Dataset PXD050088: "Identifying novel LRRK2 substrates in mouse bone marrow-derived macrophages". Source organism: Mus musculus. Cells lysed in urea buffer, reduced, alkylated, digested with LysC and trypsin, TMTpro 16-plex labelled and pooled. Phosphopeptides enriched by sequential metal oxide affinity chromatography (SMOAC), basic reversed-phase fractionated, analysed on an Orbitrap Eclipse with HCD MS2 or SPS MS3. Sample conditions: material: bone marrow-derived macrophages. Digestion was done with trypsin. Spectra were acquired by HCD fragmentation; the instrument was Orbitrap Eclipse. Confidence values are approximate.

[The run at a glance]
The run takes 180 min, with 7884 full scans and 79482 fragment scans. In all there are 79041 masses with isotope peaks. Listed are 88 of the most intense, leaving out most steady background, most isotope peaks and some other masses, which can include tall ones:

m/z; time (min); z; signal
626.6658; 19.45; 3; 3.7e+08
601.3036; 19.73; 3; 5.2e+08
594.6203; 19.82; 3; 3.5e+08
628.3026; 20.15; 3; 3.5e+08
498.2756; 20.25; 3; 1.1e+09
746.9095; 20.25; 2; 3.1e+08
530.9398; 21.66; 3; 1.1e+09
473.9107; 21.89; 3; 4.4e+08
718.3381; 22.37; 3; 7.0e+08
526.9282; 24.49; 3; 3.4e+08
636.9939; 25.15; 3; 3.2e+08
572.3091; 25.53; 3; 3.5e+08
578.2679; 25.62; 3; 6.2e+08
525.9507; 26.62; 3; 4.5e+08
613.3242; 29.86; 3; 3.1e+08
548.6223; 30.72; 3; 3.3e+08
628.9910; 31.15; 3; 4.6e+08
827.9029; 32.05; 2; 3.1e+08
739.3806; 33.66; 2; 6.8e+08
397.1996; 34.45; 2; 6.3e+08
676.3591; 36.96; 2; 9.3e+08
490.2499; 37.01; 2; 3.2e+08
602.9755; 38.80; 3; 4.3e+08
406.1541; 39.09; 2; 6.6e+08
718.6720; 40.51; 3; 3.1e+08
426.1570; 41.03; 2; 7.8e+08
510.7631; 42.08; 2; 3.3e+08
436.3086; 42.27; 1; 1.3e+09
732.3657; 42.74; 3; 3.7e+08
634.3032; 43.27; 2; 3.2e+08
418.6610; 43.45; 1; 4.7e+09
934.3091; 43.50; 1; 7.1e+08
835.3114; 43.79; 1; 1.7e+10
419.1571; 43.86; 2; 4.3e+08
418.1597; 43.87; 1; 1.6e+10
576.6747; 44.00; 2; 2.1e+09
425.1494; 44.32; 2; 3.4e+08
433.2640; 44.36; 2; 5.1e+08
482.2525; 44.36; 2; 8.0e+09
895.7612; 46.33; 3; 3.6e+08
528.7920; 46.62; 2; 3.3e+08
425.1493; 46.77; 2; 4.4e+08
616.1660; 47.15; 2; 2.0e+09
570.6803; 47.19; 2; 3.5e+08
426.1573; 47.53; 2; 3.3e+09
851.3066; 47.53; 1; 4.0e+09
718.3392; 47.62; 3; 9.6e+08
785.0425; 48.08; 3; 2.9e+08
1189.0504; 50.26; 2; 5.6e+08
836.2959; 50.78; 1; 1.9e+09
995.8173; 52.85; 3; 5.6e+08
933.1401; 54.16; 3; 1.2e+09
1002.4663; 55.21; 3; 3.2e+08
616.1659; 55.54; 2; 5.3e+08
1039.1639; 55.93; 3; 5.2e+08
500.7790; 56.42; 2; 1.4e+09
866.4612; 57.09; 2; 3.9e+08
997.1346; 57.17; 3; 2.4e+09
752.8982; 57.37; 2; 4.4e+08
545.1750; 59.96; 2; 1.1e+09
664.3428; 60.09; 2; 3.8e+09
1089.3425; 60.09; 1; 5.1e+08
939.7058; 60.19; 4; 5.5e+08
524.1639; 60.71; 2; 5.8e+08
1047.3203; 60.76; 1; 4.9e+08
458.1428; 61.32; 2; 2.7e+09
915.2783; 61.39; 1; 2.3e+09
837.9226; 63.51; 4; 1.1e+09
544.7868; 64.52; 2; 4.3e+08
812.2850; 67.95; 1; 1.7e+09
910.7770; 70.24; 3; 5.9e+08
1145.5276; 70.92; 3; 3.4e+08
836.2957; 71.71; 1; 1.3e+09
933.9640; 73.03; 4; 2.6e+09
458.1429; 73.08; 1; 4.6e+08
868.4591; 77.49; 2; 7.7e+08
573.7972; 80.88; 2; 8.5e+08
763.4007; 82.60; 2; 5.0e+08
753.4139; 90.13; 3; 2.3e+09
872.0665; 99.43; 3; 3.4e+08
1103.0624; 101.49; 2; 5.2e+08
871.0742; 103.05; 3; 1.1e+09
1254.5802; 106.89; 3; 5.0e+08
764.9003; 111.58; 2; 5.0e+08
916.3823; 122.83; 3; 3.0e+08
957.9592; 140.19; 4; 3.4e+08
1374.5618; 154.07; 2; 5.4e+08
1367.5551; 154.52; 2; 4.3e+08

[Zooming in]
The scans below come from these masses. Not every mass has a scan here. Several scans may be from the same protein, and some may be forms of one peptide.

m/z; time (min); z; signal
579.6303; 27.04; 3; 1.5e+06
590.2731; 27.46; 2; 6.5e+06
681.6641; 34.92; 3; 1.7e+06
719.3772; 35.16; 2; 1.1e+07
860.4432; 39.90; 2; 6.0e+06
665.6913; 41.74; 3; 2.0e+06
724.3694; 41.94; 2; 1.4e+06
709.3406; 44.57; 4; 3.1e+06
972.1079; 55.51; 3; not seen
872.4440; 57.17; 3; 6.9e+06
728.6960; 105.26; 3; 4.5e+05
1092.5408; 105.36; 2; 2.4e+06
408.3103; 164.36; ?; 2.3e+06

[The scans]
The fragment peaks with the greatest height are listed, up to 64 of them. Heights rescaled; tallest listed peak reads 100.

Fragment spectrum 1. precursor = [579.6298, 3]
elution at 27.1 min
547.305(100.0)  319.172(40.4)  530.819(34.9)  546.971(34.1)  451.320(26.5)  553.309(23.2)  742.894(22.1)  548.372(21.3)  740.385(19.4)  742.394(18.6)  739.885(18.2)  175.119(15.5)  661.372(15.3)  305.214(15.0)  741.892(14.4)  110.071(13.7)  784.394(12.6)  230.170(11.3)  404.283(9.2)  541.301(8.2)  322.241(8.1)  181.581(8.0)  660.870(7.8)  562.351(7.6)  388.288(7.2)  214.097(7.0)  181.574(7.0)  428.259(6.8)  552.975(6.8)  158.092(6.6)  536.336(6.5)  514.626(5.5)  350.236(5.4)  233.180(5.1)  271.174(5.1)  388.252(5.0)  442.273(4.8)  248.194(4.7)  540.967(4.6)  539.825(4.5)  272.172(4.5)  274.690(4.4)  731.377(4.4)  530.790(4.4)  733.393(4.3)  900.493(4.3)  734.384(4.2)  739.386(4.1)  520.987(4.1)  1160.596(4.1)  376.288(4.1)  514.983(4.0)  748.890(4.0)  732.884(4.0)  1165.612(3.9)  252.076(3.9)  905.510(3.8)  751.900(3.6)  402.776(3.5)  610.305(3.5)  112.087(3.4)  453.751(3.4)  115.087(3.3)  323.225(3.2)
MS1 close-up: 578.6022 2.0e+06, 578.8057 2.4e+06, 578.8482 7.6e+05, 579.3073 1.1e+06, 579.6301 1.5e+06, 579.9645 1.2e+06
Call: (tmtpro)-VHASRPAS(ph)LDSGR, probability 90%
Source protein: Girdin (Ccdc88a, Q5SNZ0)
Interpreted peaks:
110.071 → H immonium
112.087 → R-NH3 immonium
158.092 → y1-NH3
175.119 → y1
271.174 → b2++
305.214 → tag ion
319.172 → y3
376.288 → a1
404.283 → b1
428.259 → b5++
546.971 → precursor-H3PO4+++
660.870 → b10-H3PO4++
784.394 → y8-H3PO4

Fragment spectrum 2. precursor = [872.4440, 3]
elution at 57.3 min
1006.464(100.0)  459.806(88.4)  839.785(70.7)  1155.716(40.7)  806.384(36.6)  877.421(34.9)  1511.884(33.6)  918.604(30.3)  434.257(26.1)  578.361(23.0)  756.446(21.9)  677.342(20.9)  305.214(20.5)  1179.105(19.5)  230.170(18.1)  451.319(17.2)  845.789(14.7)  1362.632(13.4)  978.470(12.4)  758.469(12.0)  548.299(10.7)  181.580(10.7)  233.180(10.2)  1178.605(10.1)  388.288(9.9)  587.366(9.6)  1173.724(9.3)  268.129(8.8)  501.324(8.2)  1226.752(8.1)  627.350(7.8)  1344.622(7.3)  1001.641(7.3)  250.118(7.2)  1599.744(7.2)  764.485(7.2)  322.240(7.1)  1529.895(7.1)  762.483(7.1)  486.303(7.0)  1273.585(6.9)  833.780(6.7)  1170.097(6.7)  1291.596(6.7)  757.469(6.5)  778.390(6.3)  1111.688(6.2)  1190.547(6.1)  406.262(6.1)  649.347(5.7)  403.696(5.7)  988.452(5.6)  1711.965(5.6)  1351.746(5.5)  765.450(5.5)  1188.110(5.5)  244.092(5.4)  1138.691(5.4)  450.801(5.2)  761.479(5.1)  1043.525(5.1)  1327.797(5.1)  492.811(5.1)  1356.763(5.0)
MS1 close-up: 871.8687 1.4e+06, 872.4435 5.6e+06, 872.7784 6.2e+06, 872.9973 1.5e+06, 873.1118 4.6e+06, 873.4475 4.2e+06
Call: (tmtpro)-ENEEAEPSTAPGT(ph)PTLRK(tmtpro), probability 99%
Source protein: ATP-binding cassette sub-family C member 4 (Abcc4, E9Q236)
Interpreted peaks:
244.092 → internal NE
305.214 → tag ion
406.262 → a1
434.257 → b1
450.801 → y5-H2O++
451.319 → y1
459.806 → y5++
501.324 → y6-H3PO4++
548.299 → b2
578.361 → y8-H3PO4++
627.350 → y8++
649.347 → a3
677.342 → b3
756.446 → y12-H3PO4++
778.390 → a4
806.384 → b4
839.785 → precursor-H3PO4+++
877.421 → b5
918.604 → y5
978.470 → a6
988.452 → b6-H2O
1001.641 → y6-H3PO4
1006.464 → b6
1155.716 → y8-H3PO4
1190.547 → b8
1226.752 → y9-H3PO4
1273.585 → b9-H2O
1291.596 → b9
1327.797 → y10-H3PO4
1344.622 → b10-H2O
1362.632 → b10
1511.884 → y12-H3PO4
1599.744 → b13-H3PO4
1711.965 → y14-H3PO4

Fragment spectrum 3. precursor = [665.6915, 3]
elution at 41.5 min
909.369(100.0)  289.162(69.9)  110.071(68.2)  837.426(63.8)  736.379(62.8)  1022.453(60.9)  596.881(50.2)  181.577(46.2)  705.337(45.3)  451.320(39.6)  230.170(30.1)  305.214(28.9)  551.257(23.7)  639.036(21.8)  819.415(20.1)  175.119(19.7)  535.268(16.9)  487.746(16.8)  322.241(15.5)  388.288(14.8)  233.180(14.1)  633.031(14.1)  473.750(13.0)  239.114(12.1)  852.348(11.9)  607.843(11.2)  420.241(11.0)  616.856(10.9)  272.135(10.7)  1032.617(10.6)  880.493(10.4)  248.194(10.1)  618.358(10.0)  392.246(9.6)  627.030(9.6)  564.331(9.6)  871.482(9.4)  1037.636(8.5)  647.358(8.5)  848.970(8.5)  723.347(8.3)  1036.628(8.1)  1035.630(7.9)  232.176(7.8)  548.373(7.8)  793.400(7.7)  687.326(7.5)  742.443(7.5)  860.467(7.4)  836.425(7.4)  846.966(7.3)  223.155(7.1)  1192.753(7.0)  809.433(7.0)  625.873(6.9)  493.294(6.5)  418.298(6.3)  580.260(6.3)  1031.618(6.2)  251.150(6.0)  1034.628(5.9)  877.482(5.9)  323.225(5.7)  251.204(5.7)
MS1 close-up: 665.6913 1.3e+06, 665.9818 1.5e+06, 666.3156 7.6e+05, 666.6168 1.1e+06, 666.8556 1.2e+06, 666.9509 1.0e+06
Call: (tmtpro)-DDTS(ph)PPK(tmtpro)DK(tmtpro), probability 90%; (tmtpro)-DDT(ph)SPPK(tmtpro)DK(tmtpro), probability 10%
Source protein: Rho GTPase-activating protein 21 (Arhgap21, Q6DFV3)
Interpreted peaks (best match):
305.214 → tag ion
392.246 → a1
420.241 → b1
451.320 → y1
535.268 → b2
596.881 → y5++
633.031 → precursor-H3PO4+++
705.337 → b4-H3PO4
1192.753 → y5

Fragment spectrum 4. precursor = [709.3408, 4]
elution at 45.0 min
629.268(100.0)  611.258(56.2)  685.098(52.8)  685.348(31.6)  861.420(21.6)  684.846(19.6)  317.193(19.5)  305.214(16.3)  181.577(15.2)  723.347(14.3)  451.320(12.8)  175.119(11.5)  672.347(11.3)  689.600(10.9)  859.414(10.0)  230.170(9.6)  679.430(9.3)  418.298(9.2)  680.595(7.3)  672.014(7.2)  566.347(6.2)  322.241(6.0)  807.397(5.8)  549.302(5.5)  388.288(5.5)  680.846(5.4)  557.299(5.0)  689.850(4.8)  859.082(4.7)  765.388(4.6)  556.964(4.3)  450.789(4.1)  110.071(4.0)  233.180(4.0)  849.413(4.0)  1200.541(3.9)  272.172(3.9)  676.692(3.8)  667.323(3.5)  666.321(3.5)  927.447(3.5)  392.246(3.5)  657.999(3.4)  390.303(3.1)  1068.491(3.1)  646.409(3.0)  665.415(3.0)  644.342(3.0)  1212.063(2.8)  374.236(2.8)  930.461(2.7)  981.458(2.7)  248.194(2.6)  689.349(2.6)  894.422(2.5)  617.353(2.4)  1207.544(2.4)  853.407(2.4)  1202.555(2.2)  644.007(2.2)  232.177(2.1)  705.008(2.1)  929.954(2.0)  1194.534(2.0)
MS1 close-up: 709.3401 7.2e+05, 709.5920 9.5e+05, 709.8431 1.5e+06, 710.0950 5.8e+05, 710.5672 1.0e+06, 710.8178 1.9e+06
Call: (tmtpro)-SSEDSGSRK(tmtpro)GS(ph)SSEVFSDAAR, probability 45%; (tmtpro)-SSEDSGS(ph)RK(tmtpro)GSSSEVFSDAAR, probability 20%; (tmtpro)-SSEDS(ph)GSRK(tmtpro)GSSSEVFSDAAR, probability 20%; (tmtpro)-SSEDSGSRK(tmtpro)GSS(ph)SEVFSDAAR, probability 5%
Source protein: Rho GTPase-activating protein 21 (Arhgap21, Q6DFV3)
Interpreted peaks (best match):
175.119 → y1
305.214 → tag ion
317.193 → y3
392.246 → b1
666.321 → y6
684.846 → precursor-H3PO4++++
685.098 → precursor-H3PO4++++ isotope
685.348 → precursor-H3PO4++++ 2nd isotope
723.347 → b4
765.388 → y7
894.422 → y8
927.447 → b12++
981.458 → y9
1068.491 → y10
1194.534 → y12-H3PO4

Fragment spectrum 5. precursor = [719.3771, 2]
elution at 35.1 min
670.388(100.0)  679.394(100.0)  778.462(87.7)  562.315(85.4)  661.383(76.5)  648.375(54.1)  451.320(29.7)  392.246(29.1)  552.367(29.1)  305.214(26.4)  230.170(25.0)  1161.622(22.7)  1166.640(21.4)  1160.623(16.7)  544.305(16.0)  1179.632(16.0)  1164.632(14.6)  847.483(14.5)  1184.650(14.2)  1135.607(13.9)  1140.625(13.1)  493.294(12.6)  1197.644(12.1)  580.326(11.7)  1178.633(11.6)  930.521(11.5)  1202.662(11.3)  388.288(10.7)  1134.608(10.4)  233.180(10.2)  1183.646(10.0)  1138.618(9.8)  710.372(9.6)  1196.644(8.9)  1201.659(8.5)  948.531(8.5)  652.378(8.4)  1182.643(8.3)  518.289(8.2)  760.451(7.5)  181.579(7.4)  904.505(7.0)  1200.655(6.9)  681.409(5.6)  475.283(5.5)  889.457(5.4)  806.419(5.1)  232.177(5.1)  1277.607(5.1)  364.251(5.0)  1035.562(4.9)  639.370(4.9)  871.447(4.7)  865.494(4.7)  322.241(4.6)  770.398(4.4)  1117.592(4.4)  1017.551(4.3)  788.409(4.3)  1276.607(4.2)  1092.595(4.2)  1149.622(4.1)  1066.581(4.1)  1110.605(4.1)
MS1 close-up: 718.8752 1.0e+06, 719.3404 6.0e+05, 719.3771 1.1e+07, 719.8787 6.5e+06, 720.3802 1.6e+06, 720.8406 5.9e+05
Call: (tmtpro)-STS(ph)PETK(tmtpro), probability 98%
Source protein: Rho GTPase-activating protein 21 (Arhgap21, Q6DFV3)
Interpreted peaks:
305.214 → tag ion
364.251 → a1
392.246 → b1
451.320 → y1
475.283 → b2-H2O
493.294 → b2
552.367 → y2
562.315 → b3-H3PO4
670.388 → precursor-H3PO4++
681.409 → y3
710.372 → precursor-H2O++
760.451 → y4-H2O
778.462 → y4
788.409 → b5-H3PO4
847.483 → y5-H3PO4
889.457 → b6-H3PO4
948.531 → y6-H3PO4

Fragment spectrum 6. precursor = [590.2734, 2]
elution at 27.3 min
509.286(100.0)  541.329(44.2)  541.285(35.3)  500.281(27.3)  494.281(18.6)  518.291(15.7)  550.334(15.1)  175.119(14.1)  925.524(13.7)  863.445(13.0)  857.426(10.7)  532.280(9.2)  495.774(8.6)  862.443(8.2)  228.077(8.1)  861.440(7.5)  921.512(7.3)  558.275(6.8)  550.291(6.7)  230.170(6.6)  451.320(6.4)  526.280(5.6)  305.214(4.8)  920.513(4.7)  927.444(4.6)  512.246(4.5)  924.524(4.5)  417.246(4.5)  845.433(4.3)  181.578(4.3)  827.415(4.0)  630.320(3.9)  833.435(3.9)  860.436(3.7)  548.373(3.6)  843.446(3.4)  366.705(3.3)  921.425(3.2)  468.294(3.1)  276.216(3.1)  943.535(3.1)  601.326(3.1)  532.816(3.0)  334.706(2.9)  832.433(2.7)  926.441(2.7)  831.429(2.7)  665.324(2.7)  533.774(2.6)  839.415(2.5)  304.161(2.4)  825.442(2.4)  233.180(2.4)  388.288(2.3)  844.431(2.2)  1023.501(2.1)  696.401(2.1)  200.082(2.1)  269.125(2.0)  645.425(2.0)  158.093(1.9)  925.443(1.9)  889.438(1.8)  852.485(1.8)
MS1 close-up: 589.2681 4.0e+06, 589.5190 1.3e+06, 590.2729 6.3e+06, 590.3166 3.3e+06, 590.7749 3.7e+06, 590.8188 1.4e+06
Call: (tmtpro)-M(ox)GSS(ph)IER, probability 75%; (tmtpro)-M(ox)GSS(ph)LER, probability 10%
Source protein: Heterogeneous nuclear ribonucleoprotein M (Hnrnpm, Q9D0E1)
Interpreted peaks (best match):
158.093 → y1-NH3
175.119 → y1
304.161 → y2
305.214 → tag ion
417.246 → y3
541.285 → precursor-H3PO4++
558.275 → precursor-CH4SO++
630.320 → y6-H3PO4
665.324 → b4-H3PO4

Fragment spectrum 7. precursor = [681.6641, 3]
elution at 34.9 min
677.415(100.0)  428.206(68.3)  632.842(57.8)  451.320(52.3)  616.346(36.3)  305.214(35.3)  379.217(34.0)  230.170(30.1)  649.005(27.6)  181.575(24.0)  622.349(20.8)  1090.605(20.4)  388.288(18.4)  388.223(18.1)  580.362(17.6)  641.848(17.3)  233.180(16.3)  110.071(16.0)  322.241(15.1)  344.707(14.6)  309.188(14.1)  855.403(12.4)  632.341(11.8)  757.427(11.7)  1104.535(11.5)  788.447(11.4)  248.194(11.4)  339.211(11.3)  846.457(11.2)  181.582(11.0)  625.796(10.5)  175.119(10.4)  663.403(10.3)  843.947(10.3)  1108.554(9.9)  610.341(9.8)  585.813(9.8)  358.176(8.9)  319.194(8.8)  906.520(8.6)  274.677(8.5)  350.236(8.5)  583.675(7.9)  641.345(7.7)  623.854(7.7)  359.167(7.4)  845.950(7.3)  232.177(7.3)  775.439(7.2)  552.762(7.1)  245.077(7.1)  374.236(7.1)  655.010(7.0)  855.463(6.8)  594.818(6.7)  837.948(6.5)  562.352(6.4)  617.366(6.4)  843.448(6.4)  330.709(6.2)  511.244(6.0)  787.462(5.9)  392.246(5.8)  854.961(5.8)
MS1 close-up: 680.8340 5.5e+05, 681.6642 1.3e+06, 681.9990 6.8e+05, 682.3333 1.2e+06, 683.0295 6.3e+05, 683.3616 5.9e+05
Call: (tmtpro)-SRS(ph)AS(ph)PSTQPEK(tmtpro), probability 95%
Source protein: Myeloid/lymphoid or mixed-lineage leukemia; translocated to, 6 (Mllt6, B1AR10)
Interpreted peaks:
274.677 → b2++
305.214 → tag ion
309.188 → b3-H3PO4++
339.211 → y3++
344.707 → b4-H3PO4++
358.176 → b3++
392.246 → b1
428.206 → b5-H3PO4++
451.320 → y1
562.352 → y2-H2O
580.362 → y2
617.366 → b3-H3PO4
649.005 → precursor-H3PO4+++
677.415 → y3
787.462 → y4-H2O
788.447 → y4-NH3
855.403 → b5-H3PO4
906.520 → y5
1090.605 → y7

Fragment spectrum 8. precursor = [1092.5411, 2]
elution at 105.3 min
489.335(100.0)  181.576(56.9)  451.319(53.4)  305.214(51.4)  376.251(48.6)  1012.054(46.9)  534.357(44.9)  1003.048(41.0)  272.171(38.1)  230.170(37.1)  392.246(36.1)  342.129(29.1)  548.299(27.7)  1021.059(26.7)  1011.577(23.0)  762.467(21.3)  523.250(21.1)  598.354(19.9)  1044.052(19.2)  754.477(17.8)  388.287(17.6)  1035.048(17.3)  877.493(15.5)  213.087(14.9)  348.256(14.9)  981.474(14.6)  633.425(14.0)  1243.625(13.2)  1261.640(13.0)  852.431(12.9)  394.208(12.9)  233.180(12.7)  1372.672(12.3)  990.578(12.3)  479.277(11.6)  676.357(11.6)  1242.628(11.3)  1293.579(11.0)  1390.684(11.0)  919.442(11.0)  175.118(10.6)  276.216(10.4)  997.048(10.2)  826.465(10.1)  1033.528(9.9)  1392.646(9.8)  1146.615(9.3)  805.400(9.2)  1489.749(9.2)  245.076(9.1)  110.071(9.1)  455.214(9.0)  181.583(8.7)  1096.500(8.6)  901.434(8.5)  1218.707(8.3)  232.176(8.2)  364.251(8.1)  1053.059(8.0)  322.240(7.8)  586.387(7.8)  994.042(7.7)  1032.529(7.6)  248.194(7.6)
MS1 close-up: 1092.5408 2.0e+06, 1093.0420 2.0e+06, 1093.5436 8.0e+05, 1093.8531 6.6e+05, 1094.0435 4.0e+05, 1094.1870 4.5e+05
Call: (tmtpro)-SSS(ph)QENLLDEVM(ox)K(tmtpro), probability 98%
Source protein: Girdin (Ccdc88a, Q5SNZ0)
Interpreted peaks:
305.214 → tag ion
364.251 → a1
392.246 → b1
451.319 → y1
479.277 → b2
534.357 → y2-CH4SO
548.299 → b3-H3PO4
598.354 → y2
633.425 → y3-CH4SO
676.357 → b4-H3PO4
762.467 → y4-CH4SO
805.400 → b5-H3PO4
826.465 → y4
877.493 → y5-CH4SO
919.442 → b6-H3PO4
990.578 → y6-CH4SO
1032.529 → b7-H3PO4

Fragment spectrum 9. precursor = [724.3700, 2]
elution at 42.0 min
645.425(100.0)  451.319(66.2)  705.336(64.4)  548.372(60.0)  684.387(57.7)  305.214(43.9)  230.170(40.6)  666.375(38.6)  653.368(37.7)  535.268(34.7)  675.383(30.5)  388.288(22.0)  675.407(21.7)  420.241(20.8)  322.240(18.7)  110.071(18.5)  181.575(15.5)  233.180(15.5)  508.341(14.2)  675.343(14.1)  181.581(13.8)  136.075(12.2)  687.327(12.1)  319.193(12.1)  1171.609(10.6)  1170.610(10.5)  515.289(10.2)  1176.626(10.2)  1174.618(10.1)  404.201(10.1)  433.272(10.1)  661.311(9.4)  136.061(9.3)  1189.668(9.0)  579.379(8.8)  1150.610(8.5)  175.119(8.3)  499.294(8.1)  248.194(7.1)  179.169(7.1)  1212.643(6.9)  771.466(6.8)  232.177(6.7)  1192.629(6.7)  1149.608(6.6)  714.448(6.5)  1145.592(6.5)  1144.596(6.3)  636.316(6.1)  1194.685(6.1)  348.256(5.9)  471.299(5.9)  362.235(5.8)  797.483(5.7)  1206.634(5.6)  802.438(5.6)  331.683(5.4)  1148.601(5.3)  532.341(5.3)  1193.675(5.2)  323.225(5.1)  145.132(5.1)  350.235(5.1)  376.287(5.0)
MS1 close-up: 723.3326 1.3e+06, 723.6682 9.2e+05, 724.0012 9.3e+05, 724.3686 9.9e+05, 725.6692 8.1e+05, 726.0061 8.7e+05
Against scan 3, this peptide measures about 547.33 Da lighter. Recurring here: scan 3's b1, b2 and y1. Shifted by that mass: that scan's y5 to 645.425 (y3 here).
Call: (tmtpro)-DDTS(ph)PPK(tmtpro), probability 99%
Source protein: Rho GTPase-activating protein 21 (Arhgap21, Q6DFV3)
Interpreted peaks:
305.214 → tag ion
420.241 → b1
451.319 → y1
535.268 → b2
548.372 → y2
636.316 → b3
645.425 → y3
675.383 → precursor-H3PO4++
705.336 → b4-H3PO4
714.448 → y4-H3PO4

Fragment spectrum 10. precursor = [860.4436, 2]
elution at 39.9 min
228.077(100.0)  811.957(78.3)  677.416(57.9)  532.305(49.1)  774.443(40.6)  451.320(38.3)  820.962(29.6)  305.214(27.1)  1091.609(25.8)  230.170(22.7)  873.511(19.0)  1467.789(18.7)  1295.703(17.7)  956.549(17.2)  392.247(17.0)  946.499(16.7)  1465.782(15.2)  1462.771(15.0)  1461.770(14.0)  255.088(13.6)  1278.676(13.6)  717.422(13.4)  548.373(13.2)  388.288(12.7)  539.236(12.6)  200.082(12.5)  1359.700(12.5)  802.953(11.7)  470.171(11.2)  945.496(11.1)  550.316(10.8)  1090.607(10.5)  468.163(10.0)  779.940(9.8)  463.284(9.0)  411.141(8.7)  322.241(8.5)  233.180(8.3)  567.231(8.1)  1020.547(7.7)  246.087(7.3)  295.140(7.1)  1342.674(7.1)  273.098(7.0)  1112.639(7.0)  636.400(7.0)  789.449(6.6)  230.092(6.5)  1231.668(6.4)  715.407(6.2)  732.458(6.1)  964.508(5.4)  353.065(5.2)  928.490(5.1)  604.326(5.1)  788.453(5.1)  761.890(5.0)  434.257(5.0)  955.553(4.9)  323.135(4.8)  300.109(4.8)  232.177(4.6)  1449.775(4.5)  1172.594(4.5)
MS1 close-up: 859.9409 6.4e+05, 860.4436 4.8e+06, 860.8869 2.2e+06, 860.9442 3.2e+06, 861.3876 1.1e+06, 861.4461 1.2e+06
Against scan 7, this peptide measures about 323.10 Da lighter. Shared peaks include scan 7's b1, y1, y3 and y7.
Call: (tmtpro)-SAS(ph)PSTQPEK(tmtpro), probability 95%
Source protein: Myeloid/lymphoid or mixed-lineage leukemia; translocated to, 6 (Mllt6, B1AR10)
Interpreted peaks:
305.214 → tag ion
392.247 → b1
451.320 → y1
463.284 → b2
532.305 → b3-H3PO4
677.416 → y3
788.453 → y4-NH3
945.496 → b7-H3PO4
1090.607 → y7

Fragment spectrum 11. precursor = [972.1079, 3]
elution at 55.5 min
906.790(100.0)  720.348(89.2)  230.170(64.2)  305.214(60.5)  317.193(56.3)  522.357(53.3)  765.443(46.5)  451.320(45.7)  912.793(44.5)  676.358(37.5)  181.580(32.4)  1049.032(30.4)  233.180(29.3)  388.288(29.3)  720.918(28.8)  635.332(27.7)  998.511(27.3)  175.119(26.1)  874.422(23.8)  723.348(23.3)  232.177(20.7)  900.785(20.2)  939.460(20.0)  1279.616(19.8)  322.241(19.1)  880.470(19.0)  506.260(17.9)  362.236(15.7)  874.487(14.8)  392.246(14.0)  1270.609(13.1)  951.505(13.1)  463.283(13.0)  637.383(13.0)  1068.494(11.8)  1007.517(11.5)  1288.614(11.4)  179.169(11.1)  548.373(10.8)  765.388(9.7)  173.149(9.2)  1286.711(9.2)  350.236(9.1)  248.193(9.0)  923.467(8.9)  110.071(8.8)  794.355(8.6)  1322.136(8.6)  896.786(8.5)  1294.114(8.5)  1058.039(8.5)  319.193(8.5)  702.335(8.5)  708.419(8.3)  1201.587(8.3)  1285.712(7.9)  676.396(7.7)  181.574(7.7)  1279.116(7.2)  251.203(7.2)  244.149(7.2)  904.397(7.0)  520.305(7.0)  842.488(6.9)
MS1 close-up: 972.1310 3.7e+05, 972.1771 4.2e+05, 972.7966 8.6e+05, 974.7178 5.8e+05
Call: (tmtpro)-SSEDS(ph)GSRK(tmtpro)GS(ph)SSEVFSDAAR, probability 30%; (tmtpro)-SSEDS(ph)GS(ph)RK(tmtpro)GSSSEVFSDAAR, probability 30%; (tmtpro)-SSEDSGS(ph)RK(tmtpro)GS(ph)SSEVFSDAAR, probability 10%; (tmtpro)-SS(ph)EDS(ph)GSRK(tmtpro)GSSSEVFSDAAR, probability 5%
Source protein: Rho GTPase-activating protein 21 (Arhgap21, Q6DFV3), if the peptide is right
Interpreted peaks (best match):
175.119 → y1
305.214 → tag ion
317.193 → y3
392.246 → b1
723.348 → b4
765.388 → y7
1068.494 → y10

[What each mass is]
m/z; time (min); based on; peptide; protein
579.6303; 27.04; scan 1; (tmtpro)-VHASRPAS(ph)LDSGR; Ccdc88a
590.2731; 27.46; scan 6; (tmtpro)-M(ox)GSS(ph)IER (I or L uncertain); Hnrnpm
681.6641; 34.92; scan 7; (tmtpro)-SRS(ph)AS(ph)PSTQPEK(tmtpro); Mllt6
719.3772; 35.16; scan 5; (tmtpro)-STS(ph)PETK(tmtpro); Arhgap21
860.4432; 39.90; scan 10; (tmtpro)-SAS(ph)PSTQPEK(tmtpro); Mllt6
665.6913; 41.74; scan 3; (tmtpro)-DDTS(ph)PPK(tmtpro)DK(tmtpro) (site uncertain); Arhgap21
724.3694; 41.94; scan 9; (tmtpro)-DDTS(ph)PPK(tmtpro); Arhgap21
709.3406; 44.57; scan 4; (tmtpro)-SSEDSGSRK(tmtpro)GS(ph)SSEVFSDAAR (site uncertain); Arhgap21
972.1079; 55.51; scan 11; (tmtpro)-SSEDS(ph)GSRK(tmtpro)GS(ph)SSEVFSDAAR (only a guess); Arhgap21, if the peptide is right
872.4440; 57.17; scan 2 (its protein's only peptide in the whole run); (tmtpro)-ENEEAEPSTAPGT(ph)PTLRK(tmtpro); Abcc4 (rests on one peptide)
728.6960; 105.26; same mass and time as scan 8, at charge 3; (tmtpro)-SSS(ph)QENLLDEVM(ox)K(tmtpro); Ccdc88a
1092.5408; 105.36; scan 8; (tmtpro)-SSS(ph)QENLLDEVM(ox)K(tmtpro); Ccdc88a
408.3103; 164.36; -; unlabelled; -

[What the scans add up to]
- Scans 1 and 8: 2 peptides of Girdin (Ccdc88a, Q5SNZ0). These scans cover residues 1581-1593 and 1702-1714 of its 1873 residues.
- Scans 3, 4, 5 and 9: 4 peptides of Rho GTPase-activating protein 21 (Arhgap21, Q6DFV3). These scans cover residues 908-928, 1106-1114 and 1553-1559 of its 1945 residues. Scan 11 may belong here too.
- Scans 7 and 10: 2 peptides of Myeloid/lymphoid or mixed-lineage leukemia; translocated to, 6 (Mllt6, B1AR10). These scans cover residues 233-244 of its 1109 residues.